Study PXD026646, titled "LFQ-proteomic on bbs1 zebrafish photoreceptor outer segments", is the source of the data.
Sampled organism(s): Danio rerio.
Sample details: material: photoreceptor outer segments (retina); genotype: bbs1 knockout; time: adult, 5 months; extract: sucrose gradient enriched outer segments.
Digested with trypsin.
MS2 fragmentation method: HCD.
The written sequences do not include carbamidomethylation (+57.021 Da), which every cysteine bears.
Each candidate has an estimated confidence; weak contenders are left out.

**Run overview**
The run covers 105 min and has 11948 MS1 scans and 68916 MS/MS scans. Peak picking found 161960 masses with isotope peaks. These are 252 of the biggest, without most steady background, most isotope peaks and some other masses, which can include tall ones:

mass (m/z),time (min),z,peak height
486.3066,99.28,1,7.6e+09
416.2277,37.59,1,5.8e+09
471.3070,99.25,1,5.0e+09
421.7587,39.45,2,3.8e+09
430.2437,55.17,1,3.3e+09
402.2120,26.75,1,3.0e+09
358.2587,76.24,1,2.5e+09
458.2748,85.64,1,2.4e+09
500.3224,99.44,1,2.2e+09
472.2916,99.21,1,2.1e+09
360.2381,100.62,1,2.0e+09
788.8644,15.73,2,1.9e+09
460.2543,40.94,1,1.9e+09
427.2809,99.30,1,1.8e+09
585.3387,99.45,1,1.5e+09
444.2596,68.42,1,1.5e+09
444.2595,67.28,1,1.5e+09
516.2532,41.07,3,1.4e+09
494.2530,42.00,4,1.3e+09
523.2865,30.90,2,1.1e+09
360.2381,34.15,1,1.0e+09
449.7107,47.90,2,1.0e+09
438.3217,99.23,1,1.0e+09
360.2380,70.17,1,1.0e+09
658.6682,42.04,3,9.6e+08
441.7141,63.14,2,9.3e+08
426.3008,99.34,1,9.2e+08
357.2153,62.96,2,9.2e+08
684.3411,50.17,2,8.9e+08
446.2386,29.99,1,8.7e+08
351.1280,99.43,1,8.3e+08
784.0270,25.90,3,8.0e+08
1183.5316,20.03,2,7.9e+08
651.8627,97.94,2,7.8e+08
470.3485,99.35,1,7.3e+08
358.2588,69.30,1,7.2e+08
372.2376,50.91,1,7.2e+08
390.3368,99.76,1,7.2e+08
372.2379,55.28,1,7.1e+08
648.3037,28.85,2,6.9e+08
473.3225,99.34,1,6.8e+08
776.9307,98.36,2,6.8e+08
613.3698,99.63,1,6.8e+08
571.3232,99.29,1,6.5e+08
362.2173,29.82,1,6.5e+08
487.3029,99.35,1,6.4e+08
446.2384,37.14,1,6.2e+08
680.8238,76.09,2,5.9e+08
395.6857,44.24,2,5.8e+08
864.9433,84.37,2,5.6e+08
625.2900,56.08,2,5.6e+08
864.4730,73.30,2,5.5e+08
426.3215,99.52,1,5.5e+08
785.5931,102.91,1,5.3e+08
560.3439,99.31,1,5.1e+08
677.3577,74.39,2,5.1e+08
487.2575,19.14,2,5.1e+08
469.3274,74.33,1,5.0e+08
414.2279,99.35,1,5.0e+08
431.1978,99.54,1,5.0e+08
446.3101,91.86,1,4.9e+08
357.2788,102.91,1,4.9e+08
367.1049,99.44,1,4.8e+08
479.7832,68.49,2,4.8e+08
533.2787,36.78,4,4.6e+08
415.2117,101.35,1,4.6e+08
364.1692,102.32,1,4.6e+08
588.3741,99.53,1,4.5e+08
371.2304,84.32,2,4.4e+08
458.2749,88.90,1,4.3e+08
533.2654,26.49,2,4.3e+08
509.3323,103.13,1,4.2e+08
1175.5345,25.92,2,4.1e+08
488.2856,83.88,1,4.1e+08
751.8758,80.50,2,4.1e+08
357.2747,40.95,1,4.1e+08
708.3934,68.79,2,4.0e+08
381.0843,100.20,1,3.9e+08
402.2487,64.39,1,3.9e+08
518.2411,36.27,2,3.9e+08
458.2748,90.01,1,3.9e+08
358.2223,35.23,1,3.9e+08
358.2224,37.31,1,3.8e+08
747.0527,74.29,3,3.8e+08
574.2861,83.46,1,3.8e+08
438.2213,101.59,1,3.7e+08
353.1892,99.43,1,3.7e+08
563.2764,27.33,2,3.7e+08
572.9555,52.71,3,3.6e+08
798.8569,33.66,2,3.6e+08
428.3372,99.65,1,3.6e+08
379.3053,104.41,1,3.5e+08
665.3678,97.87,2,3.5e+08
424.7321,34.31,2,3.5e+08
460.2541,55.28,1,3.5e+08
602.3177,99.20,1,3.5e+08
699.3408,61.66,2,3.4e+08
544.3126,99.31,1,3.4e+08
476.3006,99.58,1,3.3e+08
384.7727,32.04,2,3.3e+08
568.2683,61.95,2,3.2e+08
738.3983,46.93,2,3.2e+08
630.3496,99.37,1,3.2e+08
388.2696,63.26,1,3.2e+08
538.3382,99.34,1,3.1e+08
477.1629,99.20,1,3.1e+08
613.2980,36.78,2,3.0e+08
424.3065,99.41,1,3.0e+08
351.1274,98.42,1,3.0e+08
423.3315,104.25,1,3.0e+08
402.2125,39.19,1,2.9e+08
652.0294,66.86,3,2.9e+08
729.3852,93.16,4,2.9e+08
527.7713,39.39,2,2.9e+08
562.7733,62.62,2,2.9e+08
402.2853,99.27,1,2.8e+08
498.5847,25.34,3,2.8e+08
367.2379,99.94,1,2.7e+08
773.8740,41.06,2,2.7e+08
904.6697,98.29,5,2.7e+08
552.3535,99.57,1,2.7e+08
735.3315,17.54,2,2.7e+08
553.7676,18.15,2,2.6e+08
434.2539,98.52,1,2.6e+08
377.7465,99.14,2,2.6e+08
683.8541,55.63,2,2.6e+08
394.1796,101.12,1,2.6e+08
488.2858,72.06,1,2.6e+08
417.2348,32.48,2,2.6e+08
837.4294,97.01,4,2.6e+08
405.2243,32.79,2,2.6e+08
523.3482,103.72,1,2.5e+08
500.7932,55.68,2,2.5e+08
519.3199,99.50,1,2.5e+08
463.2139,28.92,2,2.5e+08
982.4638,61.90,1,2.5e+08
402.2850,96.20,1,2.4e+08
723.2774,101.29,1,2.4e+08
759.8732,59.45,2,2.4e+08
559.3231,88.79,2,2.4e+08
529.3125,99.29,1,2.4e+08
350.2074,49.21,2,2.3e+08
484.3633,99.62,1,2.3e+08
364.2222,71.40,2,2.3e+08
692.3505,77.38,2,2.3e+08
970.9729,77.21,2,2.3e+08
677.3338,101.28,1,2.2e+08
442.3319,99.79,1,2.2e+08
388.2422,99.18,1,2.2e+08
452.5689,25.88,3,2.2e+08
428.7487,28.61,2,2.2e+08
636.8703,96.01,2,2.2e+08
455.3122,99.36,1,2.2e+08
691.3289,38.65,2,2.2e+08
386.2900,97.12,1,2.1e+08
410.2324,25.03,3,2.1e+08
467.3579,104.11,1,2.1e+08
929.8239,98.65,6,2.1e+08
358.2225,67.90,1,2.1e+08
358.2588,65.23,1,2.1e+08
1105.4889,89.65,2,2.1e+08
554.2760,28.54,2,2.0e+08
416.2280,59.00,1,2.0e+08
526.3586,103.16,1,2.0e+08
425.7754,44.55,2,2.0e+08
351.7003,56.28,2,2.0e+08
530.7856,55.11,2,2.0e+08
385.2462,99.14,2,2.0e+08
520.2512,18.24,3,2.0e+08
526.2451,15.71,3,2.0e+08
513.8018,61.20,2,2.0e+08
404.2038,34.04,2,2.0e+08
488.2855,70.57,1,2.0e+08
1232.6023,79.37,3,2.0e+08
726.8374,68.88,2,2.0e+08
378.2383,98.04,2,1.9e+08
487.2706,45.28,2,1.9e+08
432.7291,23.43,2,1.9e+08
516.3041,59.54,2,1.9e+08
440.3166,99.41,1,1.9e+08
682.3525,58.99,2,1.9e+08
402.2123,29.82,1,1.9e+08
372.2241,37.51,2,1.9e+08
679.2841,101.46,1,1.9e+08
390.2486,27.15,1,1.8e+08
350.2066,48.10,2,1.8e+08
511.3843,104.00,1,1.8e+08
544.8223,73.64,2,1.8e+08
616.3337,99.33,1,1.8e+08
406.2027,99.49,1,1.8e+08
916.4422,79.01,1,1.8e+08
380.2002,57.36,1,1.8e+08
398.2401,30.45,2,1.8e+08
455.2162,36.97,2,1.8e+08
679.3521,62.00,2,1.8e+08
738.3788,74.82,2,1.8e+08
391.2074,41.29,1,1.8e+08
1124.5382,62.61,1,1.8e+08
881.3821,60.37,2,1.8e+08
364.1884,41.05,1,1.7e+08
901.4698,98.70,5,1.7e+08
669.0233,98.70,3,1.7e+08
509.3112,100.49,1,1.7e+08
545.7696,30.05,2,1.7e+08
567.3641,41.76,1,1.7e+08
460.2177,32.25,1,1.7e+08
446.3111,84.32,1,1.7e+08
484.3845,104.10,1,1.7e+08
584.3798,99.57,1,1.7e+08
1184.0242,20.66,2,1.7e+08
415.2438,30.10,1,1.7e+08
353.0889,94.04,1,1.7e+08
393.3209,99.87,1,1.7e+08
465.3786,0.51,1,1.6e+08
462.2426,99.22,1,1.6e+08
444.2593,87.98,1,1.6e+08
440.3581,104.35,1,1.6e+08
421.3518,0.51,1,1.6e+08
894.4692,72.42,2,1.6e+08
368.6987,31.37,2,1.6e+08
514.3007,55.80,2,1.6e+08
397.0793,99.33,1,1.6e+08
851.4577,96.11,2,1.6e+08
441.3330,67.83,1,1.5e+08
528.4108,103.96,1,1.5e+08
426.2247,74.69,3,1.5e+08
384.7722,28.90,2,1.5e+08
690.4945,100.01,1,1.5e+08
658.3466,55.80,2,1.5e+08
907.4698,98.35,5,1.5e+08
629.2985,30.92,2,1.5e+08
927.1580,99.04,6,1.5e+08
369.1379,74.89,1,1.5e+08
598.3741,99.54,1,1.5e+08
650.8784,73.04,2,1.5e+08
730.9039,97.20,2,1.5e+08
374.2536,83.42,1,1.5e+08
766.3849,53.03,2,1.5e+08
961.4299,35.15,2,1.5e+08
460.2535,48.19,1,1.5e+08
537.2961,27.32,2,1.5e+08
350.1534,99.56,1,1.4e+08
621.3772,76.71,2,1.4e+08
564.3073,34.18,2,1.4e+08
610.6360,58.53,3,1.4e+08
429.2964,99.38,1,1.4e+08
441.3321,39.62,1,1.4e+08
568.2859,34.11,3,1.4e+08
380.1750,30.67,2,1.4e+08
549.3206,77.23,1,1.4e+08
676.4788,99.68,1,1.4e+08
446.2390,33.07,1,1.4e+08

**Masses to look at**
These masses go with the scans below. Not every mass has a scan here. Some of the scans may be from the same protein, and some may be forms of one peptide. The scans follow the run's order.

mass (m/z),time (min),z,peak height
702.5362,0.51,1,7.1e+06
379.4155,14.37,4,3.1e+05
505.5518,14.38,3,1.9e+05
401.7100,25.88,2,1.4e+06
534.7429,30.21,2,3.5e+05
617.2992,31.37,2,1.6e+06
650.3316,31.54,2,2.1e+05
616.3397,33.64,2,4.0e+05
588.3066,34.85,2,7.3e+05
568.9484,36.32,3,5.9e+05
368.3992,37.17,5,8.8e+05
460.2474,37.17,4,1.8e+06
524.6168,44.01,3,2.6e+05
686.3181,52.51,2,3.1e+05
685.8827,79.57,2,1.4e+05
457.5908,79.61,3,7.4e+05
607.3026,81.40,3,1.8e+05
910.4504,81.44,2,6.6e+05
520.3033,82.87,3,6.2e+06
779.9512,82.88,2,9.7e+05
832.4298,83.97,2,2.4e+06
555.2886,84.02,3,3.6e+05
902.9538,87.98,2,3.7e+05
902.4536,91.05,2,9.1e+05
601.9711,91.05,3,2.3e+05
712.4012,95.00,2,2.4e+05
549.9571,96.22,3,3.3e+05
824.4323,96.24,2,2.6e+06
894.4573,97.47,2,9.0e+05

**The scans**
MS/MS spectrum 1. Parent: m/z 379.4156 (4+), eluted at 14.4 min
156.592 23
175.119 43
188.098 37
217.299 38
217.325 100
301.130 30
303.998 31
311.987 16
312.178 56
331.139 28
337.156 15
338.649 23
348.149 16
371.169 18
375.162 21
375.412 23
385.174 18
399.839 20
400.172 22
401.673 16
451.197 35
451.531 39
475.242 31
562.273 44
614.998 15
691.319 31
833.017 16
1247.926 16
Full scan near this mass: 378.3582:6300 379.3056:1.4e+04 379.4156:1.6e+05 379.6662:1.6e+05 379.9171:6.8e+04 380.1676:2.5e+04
Marked peaks:
175.119  y1 +R
312.178  y2 +H
156.592  y2²⁺
475.242  y3 +Y
562.273  y4 +S
188.098  y4³⁺
691.319  y5 +E
451.197  y10³⁺
338.649  y10⁴⁺
301.130  b2 +YH
348.149  b5²⁺ +QHE
337.156  y5-H2O²⁺
401.673  y6-H2O²⁺
375.162  p-NH3⁴⁺
375.412  p-NH3⁴⁺ 13C
451.531  y10³⁺ 13C
Candidate: YHQHEEESYHR
Conf.: 0.99

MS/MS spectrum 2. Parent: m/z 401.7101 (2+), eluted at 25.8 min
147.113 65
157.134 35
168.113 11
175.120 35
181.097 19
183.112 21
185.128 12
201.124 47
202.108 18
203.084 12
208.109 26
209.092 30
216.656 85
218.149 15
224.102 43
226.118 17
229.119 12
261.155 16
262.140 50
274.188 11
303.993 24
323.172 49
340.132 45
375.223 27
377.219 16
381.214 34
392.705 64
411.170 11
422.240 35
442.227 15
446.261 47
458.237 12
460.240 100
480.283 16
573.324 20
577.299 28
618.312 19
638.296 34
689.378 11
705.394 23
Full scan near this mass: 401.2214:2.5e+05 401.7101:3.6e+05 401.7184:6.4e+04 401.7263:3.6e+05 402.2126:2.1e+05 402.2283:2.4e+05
Marked peaks:
147.113  y1 +K
262.140  y2 +D
375.223  y3 +L
446.261  y4 +A
577.299  y5 +M
226.118  b2 +QP
208.109  b2-H2O
209.092  b2-NH3
340.132  b3-NH3
411.170  b4-NH3
638.296  b6-H2O
392.705  p-H2O²⁺
Candidate: QPMALDK
Conf.: 0.99

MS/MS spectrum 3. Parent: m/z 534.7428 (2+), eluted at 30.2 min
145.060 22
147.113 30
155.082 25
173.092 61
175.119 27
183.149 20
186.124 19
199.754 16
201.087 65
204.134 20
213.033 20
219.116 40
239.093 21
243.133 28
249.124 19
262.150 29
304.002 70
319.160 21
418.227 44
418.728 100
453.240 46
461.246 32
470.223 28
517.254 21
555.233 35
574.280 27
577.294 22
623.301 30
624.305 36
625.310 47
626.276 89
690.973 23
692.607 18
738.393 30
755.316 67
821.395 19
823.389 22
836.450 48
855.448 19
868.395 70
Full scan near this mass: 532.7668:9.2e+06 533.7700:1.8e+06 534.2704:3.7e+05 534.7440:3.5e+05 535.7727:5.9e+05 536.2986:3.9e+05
Marked peaks:
175.119  y1 +R
555.233  y4 +CYG
626.276  y5 +A
755.316  y6 +E
868.395  y7 +L
201.087  b2 +AE
173.092  a2
Candidate: AELEACYGR
Conf.: 0.99

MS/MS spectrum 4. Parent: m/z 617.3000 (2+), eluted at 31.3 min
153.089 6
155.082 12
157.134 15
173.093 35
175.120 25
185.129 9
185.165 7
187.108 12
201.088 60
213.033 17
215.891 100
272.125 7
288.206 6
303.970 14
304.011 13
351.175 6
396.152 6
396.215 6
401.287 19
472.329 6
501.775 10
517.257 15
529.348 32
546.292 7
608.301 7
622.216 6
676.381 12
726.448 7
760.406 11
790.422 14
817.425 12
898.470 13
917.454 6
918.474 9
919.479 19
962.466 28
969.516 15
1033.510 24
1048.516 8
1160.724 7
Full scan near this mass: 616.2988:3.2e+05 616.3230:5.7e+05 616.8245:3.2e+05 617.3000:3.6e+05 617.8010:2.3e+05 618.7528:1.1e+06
Marked peaks:
175.120  y1 +R
288.206  y2 +I
401.287  y3 +L
472.329  y4 +A
529.348  y5 +G
676.381  y6 +M[+15.9949]
790.422  y7 +N
962.466  y9 +GD
1033.510  y10 +A
517.257  y10²⁺
201.088  b2 +AE
272.125  b3 +A
898.470  y9-CH4SO
969.516  y10-CH4SO
173.093  a2
608.301  p-H2O²⁺
157.134  int. AL-CO
185.129  int. AL
Candidate: AEAGDNM[+15.9949]GALIR
Conf.: 0.99

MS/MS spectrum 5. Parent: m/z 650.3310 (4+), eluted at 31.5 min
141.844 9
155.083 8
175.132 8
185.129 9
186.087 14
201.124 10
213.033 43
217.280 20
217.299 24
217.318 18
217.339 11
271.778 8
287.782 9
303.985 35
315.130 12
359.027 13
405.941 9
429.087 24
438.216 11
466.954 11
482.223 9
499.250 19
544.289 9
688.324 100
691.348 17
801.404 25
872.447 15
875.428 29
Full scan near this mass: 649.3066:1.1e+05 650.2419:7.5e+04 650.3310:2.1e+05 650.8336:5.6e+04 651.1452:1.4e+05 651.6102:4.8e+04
Marked peaks: none made
Candidate: no reliable match

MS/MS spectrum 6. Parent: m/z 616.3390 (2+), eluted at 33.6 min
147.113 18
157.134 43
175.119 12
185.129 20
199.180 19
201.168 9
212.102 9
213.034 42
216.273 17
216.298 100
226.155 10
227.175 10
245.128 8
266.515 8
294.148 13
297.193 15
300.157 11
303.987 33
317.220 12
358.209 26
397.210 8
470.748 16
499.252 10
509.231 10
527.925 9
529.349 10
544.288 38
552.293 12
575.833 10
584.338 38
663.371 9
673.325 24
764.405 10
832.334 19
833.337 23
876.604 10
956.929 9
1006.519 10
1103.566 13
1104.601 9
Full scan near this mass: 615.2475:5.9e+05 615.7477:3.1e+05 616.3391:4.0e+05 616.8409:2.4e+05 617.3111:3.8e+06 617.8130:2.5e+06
Marked peaks:
147.113  y1 +K
294.148  y2 +M[+15.9949]
764.405  y7
1006.519  y9 +EL
1103.566  y10 +P
552.293  y10²⁺
226.155  b2 +KP
584.338  p-CH4SO²⁺
Candidate: KPELGVNSIM[+15.9949]K
Conf.: 0.90

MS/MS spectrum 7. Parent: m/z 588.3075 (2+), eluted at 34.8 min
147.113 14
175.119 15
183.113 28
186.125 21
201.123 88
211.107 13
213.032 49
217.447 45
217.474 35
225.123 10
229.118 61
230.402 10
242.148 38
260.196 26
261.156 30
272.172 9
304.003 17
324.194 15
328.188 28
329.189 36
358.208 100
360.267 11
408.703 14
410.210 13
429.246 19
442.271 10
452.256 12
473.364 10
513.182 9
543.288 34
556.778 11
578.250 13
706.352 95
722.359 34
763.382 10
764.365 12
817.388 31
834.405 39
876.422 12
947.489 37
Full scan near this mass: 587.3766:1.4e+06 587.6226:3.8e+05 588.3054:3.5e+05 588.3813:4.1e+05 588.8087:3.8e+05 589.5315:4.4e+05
Marked peaks:
147.113  y1 +K
261.156  y3 +GG
358.208  y4 +P
429.246  y5 +A
543.288  y6 +N
706.352  y7 +Y
834.405  y8 +Q
947.489  y9 +L
229.118  b2 +EV
186.125  y2-H2O
817.388  y8-NH3
211.107  b2-H2O
324.194  b3-H2O
452.256  b4-H2O
201.123  a2
242.148  int. LQ
Candidate: EVLQYNAPGGK
Conf.: 0.99

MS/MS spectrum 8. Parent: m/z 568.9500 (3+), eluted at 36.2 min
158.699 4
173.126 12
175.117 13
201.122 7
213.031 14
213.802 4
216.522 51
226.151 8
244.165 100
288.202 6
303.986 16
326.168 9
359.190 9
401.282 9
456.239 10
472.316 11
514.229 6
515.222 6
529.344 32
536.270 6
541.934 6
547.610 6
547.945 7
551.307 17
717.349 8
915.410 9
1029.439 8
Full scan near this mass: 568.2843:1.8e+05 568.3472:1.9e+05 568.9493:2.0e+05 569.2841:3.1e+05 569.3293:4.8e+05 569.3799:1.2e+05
Against scan 4, this peptide measures about 471.24 Da heavier. Shared peaks include scan 4's y1, y2, y3 and y5.
Marked peaks:
175.117  y1 +R
288.202  y2 +I
401.282  y3 +L
472.316  y4 +A
529.344  y5 +G
201.122  b2 +SL
915.410  b9
1029.439  b10 +N
515.222  b10²⁺
173.126  a2
547.610  p-CH4SO³⁺
547.945  p-CH4SO³⁺ 13C
Candidate: SLDRAEAGDNM[+15.9949]GALIR
Conf.: 0.99

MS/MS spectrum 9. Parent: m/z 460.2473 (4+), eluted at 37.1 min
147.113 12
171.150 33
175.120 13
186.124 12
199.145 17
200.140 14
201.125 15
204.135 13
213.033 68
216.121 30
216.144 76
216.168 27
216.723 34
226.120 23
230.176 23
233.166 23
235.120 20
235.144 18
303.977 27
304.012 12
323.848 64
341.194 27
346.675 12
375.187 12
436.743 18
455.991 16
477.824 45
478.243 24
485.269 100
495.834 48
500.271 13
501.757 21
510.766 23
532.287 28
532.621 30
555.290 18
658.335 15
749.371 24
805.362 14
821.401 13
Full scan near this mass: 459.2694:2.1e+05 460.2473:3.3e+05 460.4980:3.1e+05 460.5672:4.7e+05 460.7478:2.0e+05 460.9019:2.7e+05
Marked peaks:
147.113  y1 +K
204.135  y2 +G
341.194  y3 +H
555.290  y5 +VD
346.675  y6²⁺ +H
749.371  y7 +G
375.187  y7²⁺
510.766  y10²⁺ +GTI
532.287  y15³⁺
478.243  b4
186.124  y2-H2O
501.757  y10-H2O²⁺
226.120  b2-H2O
455.991  p-NH3⁴⁺
532.621  y15³⁺ 13C
Candidate: DKPHLNIGTIGHVDHGK
Conf.: 0.99

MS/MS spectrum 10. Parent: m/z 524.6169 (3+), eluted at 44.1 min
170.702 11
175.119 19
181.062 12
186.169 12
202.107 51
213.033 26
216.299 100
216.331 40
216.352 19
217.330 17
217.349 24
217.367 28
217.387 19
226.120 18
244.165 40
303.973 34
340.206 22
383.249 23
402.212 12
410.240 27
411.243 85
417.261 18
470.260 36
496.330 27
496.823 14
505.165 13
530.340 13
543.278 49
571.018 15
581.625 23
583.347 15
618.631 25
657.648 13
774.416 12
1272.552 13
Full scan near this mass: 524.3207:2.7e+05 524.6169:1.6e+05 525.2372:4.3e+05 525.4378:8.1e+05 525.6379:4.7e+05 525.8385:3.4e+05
Marked peaks: none made
Candidate: unknown

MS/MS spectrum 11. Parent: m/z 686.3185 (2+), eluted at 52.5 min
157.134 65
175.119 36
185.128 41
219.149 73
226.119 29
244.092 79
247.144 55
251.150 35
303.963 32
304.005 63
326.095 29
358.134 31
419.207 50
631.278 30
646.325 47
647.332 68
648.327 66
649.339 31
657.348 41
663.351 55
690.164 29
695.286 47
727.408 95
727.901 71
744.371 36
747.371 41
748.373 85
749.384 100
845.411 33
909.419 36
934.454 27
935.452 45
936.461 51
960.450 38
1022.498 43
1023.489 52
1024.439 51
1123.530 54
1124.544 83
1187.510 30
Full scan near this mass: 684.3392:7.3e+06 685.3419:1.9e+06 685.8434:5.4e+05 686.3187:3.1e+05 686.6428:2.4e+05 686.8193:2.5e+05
Marked peaks:
175.119  y1 +R
419.207  y3 +PM[+15.9949]
695.286  y5 +EM[+15.9949]
909.419  y7 +TL
1024.439  y8 +D
1187.510  y9 +Y
185.128  b2 +AL
744.371  y6-CH4SO
960.450  y8-CH4SO
157.134  a2
Candidate: ALYDTLEM[+15.9949]PM[+15.9949]R
Conf.: 0.99

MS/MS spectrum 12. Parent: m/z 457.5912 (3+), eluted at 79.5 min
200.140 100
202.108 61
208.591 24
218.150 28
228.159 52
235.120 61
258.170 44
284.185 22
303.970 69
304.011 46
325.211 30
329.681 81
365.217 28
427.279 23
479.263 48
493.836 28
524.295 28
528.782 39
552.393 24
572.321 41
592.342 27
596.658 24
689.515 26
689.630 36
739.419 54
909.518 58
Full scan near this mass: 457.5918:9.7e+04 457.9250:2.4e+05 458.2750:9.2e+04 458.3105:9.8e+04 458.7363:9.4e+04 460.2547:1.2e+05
Marked peaks:
218.150  y2 +AK
365.217  y3 +F
479.263  y4 +N
592.342  y5 +L
739.419  y6 +F
909.518  y8 +AV
572.321  y10²⁺ +PH
200.140  a2
Candidate: NLPHAVFLNFAK
Conf.: 0.99

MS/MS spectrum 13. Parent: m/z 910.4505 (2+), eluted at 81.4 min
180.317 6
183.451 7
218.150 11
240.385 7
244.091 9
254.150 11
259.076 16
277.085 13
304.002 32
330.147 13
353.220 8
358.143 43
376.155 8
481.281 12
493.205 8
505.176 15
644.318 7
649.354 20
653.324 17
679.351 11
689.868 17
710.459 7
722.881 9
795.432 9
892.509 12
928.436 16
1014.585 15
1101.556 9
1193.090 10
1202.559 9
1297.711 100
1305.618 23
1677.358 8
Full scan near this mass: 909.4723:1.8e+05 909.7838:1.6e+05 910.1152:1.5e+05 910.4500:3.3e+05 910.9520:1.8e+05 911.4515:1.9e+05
Marked peaks:
1014.585  y9
1297.711  y12 +PGE
649.354  y12²⁺
722.881  y13²⁺ +M[+15.9949]
277.085  b2 +EM[+15.9949]
376.155  b3 +V
710.459  y6-NH3
259.076  b2-H2O
358.143  b3-H2O
505.176  b4-H2O
Candidate: EM[+15.9949]VM[+15.9949]PGEDTAVNLILR
Conf.: 0.90

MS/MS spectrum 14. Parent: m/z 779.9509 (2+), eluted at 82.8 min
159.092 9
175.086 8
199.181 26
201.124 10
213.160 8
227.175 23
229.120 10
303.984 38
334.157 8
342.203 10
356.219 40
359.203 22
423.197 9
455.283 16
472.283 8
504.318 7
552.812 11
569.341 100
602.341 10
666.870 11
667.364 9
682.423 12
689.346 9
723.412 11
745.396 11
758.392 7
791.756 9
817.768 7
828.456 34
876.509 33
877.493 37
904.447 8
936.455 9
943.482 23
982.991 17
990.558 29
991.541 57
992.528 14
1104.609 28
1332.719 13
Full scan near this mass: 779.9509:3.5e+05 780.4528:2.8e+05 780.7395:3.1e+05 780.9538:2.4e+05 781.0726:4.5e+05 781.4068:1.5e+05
Marked peaks:
359.203  y3 +PSR
472.283  y4 +L
569.341  y5 +P
682.423  y6 +I
876.509  y8 +GH
991.541  y9 +D
1104.609  y10 +I
552.812  y10²⁺
602.341  y11²⁺ +V
1332.719  y12 +E
666.870  y12²⁺
723.412  y13²⁺ +L
227.175  b2 +LL
356.219  b3 +E
455.283  b4 +V
877.493  b8
990.558  b9 +I
199.181  a2
201.124  int. EV-CO
213.160  int. VI
229.120  int. EV
342.203  int. LEV
423.197  int. IDGH
Candidate: LLEVIDGHIPLPSR
Conf.: 0.99

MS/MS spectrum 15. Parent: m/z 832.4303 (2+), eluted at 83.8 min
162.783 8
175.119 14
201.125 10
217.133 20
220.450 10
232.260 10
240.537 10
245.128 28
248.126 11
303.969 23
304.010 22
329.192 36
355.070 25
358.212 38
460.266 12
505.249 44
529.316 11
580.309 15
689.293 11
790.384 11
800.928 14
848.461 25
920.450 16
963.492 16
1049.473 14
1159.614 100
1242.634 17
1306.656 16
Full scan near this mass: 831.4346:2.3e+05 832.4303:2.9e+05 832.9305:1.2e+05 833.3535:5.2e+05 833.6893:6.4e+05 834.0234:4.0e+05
Marked peaks:
175.119  y1 +R
329.192  y3 +PG
529.316  y5 +SI
848.461  y8 +GVY
963.492  y9 +D
1159.614  y11 +PV
580.309  y11²⁺
1306.656  y12 +M[+15.9949]
245.128  b2 +PF
358.212  b3 +L
505.249  b4 +M[+15.9949]
217.133  a2
201.125  int. SI
Candidate: PFLM[+15.9949]PVDGVYSIPGR
Conf.: 0.99

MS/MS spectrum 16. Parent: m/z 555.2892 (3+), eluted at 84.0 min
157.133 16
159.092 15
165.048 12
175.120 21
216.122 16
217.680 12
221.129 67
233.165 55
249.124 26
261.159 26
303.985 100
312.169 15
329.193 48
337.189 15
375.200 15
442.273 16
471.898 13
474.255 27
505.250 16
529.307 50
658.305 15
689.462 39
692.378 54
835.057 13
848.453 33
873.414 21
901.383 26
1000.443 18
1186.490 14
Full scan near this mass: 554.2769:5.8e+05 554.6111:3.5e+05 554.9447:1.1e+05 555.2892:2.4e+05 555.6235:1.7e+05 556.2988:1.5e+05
Same neutral mass as scan 15, at another charge and at about the same time. Recurring here: scan 15's b4, y1, y3, y5 and y8.
Marked peaks:
175.120  y1 +R
329.193  y3 +PG
442.273  y4 +I
529.307  y5 +S
692.378  y6 +Y
848.453  y8 +GV
505.250  b4
873.414  b8
312.169  y3-NH3
Candidate: PFLM[+15.9949]PVDGVYSIPGR
Conf.: 0.99

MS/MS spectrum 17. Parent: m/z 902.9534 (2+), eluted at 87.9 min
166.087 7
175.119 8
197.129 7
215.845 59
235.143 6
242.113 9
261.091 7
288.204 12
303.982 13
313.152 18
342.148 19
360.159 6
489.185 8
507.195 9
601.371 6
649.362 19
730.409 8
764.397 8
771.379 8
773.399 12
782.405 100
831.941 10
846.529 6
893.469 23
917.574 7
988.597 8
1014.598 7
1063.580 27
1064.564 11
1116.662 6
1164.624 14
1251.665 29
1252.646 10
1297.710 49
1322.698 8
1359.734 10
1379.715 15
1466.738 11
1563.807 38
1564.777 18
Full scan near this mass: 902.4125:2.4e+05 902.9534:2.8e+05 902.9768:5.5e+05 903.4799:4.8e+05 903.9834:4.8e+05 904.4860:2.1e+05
Marked peaks:
175.119  y1 +R
288.204  y2 +L
1014.598  y9
1297.710  y12 +PGE
649.362  y12²⁺
261.091  b2 +EM
360.159  b3 +V
507.195  b4 +M[+15.9949]
342.148  b3-H2O
489.185  b4-H2O
Candidate: EMVM[+15.9949]PGEDTAVNLILR selected as M+1
Conf.: 0.90

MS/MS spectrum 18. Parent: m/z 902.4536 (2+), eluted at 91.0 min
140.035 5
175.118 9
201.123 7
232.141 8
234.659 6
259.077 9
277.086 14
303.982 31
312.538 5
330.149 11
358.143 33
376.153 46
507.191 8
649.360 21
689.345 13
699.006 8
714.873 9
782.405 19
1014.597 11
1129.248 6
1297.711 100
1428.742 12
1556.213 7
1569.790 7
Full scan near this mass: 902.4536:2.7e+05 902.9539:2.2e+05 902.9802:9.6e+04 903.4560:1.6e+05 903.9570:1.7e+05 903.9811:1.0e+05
Compared with scan 13, this peptide measures about 15.99 Da lighter. Recurring here: scan 13's b2, b3, y9, y12 and y12²⁺. Moved by the same mass, divided by the ion's charge: that scan's y13²⁺ to 714.873.
Marked peaks:
175.118  y1 +R
1014.597  y9
1297.711  y12 +PGE
649.360  y12²⁺
1428.742  y13 +M
714.873  y13²⁺
277.086  b2 +EM[+15.9949]
376.153  b3 +V
507.191  b4 +M
259.077  b2-H2O
358.143  b3-H2O
Candidate: EM[+15.9949]VMPGEDTAVNLILR
Conf.: 0.90

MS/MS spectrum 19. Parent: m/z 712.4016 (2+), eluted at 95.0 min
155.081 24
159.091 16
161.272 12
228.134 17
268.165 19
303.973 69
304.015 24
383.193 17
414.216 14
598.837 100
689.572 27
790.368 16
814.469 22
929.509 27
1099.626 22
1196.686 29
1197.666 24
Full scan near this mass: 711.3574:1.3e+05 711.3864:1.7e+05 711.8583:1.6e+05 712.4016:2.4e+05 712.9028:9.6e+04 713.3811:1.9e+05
Marked peaks:
814.469  y7
929.509  y8 +D
1099.626  y10 +GI
1196.686  y11 +P
598.837  y11²⁺
228.134  b2 +LN
155.081  int. PG
268.165  int. PGI
383.193  int. PGID
159.091  immonium W
Candidate: LNPGIDILWTGPK
Conf.: 0.90

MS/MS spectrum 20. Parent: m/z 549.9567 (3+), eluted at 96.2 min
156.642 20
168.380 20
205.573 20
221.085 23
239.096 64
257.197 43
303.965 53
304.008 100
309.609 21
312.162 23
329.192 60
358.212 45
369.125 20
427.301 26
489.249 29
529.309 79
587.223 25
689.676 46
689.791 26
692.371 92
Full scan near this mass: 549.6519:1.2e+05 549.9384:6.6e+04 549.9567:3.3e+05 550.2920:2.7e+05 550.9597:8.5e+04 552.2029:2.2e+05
Relative to scan 16, this peptide measures about 16.00 Da lighter. The peaks in common include that scan's y3, y5 and y6. Moved by the same mass: that scan's b4 to 489.249.
Marked peaks:
329.192  y3 +PGR
529.309  y5 +SI
692.371  y6 +Y
358.212  b3 +PFL
489.249  b4 +M
312.162  y3-NH3
Candidate: PFLMPVDGVYSIPGR
Conf.: 0.90

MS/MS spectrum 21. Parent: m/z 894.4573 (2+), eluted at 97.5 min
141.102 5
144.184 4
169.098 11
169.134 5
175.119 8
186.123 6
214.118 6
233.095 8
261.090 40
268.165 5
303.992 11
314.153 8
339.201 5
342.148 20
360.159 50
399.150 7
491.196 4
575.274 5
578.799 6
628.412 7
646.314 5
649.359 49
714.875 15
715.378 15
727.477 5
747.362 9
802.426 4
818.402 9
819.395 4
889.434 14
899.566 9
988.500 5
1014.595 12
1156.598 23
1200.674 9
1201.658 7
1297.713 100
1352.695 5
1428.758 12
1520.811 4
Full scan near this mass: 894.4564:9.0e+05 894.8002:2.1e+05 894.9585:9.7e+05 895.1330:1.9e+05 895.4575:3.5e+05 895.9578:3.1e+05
Relative to scan 18, this peptide measures about 15.99 Da lighter. Shared peaks include that scan's y1, y9, y12, y12²⁺, y13 and y13²⁺. Moved by the same mass: that scan's b2 to 261.090, b3 to 360.159, b4 to 491.196.
Marked peaks:
175.119  y1 +R
628.412  y5
727.477  y6 +V
899.566  y8 +TA
1014.595  y9 +D
1297.713  y12 +PGE
649.359  y12²⁺
1428.758  y13 +M
714.875  y13²⁺
261.090  b2 +EM
360.159  b3 +V
491.196  b4 +M
342.148  b3-H2O
233.095  a2
399.150  int. PGED
715.378  y13²⁺ 13C
Candidate: EMVMPGEDTAVNLILR
Conf.: 0.99
Likely co-fragmented peptide: NVISAFGLTEEPAPVPAVAATAAAEER (3+), giving b2 214.118, y5 575.274, y6 646.314, y7 747.362, y8 818.402, y9 889.434, y10 988.500, y12 1156.598, y16 1520.811

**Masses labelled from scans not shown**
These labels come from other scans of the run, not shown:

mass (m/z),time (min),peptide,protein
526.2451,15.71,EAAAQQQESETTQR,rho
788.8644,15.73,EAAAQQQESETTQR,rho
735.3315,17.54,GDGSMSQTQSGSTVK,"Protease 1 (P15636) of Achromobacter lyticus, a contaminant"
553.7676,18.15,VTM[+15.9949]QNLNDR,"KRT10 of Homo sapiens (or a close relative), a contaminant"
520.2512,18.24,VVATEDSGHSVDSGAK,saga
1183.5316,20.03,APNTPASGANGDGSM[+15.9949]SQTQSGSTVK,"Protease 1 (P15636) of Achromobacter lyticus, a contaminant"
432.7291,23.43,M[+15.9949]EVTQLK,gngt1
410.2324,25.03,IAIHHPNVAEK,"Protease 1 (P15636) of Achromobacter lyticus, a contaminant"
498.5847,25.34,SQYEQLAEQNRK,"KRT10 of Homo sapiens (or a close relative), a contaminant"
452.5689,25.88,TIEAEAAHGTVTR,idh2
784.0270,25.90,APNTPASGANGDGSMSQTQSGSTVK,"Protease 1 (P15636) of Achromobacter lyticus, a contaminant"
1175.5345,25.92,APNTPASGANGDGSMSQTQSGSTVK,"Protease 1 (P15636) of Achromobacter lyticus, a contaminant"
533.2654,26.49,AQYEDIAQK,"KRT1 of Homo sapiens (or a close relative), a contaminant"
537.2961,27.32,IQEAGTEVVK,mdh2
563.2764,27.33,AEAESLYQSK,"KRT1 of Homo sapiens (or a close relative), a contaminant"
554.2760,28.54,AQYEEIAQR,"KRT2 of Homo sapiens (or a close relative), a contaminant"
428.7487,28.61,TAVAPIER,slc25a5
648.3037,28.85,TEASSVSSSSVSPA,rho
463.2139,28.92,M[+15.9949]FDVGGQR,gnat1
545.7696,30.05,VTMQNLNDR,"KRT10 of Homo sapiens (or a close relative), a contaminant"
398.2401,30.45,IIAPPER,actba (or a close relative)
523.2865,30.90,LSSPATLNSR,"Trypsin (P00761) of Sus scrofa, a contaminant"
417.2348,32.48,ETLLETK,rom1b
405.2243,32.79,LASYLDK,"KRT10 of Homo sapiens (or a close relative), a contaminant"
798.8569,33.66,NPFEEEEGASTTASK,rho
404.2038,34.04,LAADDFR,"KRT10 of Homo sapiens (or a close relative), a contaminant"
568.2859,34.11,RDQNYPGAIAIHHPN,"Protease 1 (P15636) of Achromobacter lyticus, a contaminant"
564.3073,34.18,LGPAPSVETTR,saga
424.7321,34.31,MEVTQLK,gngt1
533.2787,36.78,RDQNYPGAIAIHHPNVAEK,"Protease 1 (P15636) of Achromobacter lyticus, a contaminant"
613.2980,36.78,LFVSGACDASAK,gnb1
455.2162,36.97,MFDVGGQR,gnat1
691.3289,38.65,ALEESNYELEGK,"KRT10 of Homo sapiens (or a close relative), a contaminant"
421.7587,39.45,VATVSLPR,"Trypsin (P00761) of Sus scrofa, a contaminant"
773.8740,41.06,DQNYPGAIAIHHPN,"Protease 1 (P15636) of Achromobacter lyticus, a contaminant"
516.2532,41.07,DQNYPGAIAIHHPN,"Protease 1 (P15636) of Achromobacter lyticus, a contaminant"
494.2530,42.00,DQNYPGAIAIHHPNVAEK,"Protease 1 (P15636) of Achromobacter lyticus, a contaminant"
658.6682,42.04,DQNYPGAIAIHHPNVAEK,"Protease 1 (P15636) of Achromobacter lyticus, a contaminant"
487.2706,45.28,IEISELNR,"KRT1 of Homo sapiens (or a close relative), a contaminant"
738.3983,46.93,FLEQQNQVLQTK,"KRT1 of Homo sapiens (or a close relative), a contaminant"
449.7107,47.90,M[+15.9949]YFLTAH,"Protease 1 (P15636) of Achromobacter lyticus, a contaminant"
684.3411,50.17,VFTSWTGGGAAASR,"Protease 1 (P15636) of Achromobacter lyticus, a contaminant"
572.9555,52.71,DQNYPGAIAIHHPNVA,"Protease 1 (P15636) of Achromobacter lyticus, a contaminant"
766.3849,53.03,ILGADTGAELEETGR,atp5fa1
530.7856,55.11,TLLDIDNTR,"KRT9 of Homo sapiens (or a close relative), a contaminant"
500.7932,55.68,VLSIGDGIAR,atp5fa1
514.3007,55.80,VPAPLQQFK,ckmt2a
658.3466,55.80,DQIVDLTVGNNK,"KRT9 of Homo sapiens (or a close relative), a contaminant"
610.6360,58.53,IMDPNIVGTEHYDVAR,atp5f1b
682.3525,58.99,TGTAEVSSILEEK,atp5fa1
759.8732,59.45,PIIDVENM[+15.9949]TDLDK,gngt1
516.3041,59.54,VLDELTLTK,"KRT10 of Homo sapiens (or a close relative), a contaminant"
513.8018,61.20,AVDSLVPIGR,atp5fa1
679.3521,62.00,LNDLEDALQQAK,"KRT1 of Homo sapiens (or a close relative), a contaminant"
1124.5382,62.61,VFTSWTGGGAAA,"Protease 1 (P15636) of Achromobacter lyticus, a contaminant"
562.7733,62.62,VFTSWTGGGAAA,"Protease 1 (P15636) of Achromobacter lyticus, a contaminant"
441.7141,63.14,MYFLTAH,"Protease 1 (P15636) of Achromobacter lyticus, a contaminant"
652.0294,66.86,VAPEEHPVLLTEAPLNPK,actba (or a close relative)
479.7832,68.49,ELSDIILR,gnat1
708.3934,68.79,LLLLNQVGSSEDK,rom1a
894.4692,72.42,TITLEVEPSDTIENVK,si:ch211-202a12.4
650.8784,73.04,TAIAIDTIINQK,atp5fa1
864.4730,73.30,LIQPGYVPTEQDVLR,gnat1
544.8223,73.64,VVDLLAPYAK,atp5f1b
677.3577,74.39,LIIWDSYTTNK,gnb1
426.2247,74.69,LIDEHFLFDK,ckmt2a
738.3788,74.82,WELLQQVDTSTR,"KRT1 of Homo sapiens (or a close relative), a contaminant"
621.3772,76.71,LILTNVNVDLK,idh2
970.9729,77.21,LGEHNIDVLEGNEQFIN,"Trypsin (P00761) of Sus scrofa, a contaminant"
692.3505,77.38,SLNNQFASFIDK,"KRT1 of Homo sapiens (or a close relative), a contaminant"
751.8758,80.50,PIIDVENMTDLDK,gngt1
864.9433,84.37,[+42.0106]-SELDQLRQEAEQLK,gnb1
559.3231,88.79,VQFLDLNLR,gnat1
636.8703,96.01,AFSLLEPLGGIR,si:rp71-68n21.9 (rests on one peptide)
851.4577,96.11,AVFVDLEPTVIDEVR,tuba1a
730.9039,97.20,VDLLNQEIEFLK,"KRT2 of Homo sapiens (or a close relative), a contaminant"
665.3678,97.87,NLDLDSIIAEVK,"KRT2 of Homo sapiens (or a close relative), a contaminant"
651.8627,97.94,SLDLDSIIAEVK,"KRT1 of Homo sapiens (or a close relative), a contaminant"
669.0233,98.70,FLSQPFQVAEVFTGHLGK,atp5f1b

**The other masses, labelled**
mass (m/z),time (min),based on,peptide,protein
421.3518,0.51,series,"probably an ethoxylated polymer, one of a series with steps of C2H4O",-
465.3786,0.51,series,"probably an ethoxylated polymer, one of a series with steps of C2H4O",-
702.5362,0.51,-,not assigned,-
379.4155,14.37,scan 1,YHQHEEESYHR,fdps
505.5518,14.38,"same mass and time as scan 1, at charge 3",YHQHEEESYHR,fdps
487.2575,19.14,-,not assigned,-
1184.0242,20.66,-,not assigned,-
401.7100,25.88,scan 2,QPMALDK,tufm
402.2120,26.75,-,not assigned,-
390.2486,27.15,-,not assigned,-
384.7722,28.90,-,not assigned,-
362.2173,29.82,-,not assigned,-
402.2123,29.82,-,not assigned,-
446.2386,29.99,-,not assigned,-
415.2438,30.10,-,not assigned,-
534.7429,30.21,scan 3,AELEACYGR,fdps
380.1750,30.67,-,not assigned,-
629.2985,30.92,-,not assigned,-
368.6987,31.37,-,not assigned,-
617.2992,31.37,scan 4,AEAGDNM[+15.9949]GALIR,tufm
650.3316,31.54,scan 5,not assigned,-
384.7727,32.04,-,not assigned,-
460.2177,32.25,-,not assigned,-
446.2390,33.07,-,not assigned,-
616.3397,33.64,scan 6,KPELGVNSIM[+15.9949]K,tufm
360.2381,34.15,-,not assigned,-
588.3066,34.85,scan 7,EVLQYNAPGGK,fdps
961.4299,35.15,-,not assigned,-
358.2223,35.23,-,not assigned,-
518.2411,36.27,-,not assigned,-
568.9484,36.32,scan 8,SLDRAEAGDNM[+15.9949]GALIR,tufm
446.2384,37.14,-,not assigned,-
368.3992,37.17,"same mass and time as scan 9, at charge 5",DKPHLNIGTIGHVDHGK,tufm
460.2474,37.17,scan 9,DKPHLNIGTIGHVDHGK,tufm
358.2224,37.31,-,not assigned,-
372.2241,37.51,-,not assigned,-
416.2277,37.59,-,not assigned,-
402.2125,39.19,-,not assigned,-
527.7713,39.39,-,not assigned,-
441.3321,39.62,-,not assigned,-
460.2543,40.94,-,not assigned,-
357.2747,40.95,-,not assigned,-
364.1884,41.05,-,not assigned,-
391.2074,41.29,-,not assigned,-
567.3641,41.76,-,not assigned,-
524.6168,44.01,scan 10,not assigned,-
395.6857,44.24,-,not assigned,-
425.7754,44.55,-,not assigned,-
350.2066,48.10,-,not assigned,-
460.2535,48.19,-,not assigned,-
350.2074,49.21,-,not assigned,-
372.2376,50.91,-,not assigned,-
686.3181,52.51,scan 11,ALYDTLEM[+15.9949]PM[+15.9949]R,fdps
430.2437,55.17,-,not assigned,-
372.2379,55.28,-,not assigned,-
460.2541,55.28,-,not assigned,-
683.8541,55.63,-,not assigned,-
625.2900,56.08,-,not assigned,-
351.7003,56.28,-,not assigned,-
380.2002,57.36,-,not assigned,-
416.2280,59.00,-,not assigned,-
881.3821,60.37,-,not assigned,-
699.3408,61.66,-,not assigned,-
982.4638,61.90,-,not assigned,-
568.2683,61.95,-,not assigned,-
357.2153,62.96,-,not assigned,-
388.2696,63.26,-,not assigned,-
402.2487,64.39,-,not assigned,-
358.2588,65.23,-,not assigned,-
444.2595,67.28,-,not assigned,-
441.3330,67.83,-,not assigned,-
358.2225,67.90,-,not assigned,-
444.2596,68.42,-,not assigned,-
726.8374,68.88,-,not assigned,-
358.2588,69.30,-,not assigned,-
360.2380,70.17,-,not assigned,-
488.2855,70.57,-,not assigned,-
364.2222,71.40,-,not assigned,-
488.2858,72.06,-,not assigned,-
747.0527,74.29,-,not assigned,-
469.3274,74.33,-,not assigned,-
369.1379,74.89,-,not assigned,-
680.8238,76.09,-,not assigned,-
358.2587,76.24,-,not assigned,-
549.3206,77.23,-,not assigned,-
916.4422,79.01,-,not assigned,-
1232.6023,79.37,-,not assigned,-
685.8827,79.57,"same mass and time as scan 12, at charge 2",NLPHAVFLNFAK,fdps
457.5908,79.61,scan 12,NLPHAVFLNFAK,fdps
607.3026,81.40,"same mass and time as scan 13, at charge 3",EM[+15.9949]VM[+15.9949]PGEDTAVNLILR,tufm
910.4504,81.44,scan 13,EM[+15.9949]VM[+15.9949]PGEDTAVNLILR,tufm
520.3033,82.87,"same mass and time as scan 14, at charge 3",LLEVIDGHIPLPSR,tufm
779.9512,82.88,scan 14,LLEVIDGHIPLPSR,tufm
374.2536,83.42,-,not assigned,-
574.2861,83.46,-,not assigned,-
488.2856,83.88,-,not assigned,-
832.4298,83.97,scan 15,PFLM[+15.9949]PVDGVYSIPGR,tufm
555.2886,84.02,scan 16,PFLM[+15.9949]PVDGVYSIPGR,tufm
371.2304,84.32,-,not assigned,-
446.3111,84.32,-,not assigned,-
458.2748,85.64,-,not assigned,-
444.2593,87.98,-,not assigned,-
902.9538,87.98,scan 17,EMVM[+15.9949]PGEDTAVNLILR selected as M+1,tufm
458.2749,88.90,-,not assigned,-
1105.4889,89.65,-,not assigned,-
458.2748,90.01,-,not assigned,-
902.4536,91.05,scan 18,EM[+15.9949]VMPGEDTAVNLILR,tufm
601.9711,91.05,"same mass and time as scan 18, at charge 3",EM[+15.9949]VMPGEDTAVNLILR,tufm
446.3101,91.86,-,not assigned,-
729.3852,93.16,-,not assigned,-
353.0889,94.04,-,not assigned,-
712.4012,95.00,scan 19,LNPGIDILWTGPK,ogal
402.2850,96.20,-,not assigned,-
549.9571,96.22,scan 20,PFLMPVDGVYSIPGR,tufm
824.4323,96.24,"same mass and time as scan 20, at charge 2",PFLMPVDGVYSIPGR,tufm
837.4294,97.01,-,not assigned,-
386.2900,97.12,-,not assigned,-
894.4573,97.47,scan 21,EMVMPGEDTAVNLILR,tufm
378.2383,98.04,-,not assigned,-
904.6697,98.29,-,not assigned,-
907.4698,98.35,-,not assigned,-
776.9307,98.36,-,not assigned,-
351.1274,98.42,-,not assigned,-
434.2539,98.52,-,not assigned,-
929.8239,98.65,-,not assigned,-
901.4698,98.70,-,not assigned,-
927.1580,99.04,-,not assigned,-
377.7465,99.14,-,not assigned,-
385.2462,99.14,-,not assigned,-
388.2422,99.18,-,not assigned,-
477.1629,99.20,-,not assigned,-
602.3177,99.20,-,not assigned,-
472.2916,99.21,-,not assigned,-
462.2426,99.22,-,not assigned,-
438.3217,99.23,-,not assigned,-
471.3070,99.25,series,"probably an ethoxylated polymer, one of a series with steps of C2H4O",-
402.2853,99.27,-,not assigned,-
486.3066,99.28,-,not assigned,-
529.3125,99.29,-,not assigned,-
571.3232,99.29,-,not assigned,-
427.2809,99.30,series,"probably an ethoxylated polymer, one of a series with steps of C2H4O",-
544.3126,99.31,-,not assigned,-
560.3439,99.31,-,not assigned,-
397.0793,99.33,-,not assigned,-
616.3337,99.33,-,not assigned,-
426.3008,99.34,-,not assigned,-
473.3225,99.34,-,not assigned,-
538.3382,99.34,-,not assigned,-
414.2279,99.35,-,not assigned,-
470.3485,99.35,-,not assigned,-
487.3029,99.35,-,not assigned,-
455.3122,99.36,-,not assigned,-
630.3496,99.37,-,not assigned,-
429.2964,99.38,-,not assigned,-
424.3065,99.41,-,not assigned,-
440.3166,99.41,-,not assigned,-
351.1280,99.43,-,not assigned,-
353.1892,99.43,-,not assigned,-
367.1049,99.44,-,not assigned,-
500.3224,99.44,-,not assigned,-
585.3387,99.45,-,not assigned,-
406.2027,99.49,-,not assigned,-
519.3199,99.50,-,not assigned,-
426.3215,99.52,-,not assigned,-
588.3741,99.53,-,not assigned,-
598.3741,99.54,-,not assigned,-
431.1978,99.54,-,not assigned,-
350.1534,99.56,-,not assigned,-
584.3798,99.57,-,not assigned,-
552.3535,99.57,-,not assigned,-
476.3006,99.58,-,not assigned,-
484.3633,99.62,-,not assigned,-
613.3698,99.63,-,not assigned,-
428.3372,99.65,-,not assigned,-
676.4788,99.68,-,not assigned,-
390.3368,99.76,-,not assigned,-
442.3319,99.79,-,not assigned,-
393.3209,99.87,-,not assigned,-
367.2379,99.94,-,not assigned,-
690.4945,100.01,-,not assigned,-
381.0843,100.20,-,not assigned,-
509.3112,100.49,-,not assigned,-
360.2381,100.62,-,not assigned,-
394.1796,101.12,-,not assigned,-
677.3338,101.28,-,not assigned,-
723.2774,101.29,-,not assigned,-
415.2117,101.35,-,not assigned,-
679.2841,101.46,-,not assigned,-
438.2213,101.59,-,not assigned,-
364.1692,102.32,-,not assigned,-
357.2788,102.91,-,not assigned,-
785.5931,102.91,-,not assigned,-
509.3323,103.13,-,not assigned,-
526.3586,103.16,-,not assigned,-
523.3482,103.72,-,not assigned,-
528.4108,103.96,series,"probably an ethoxylated polymer, one of a series with steps of C2H4O",-
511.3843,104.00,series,"probably an ethoxylated polymer, one of a series with steps of C2H4O",-
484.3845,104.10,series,"probably an ethoxylated polymer, one of a series with steps of C2H4O",-
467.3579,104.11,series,"probably an ethoxylated polymer, one of a series with steps of C2H4O",-
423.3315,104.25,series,"probably an ethoxylated polymer, one of a series with steps of C2H4O",-
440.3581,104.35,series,"probably an ethoxylated polymer, one of a series with steps of C2H4O",-
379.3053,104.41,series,"probably an ethoxylated polymer, one of a series with steps of C2H4O",-

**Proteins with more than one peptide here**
- Scans 1, 3, 7, 11 and 12: 5 peptides of Farnesyl pyrophosphate synthase (fdps, Q4V916). These scans cover residues 50-60, 287-295, 306-327 and 338-349 of its 356 residues.
- Scans 2, 4, 6, 8, 9, 13, 14, 15, 16, 17, 18, 20 and 21: 8 peptides of Elongation factor Tu (tufm, Q5BJ17). These scans cover residues 49-65, 223-247, 252-266, 307-322 and 391-413 of its 448 residues.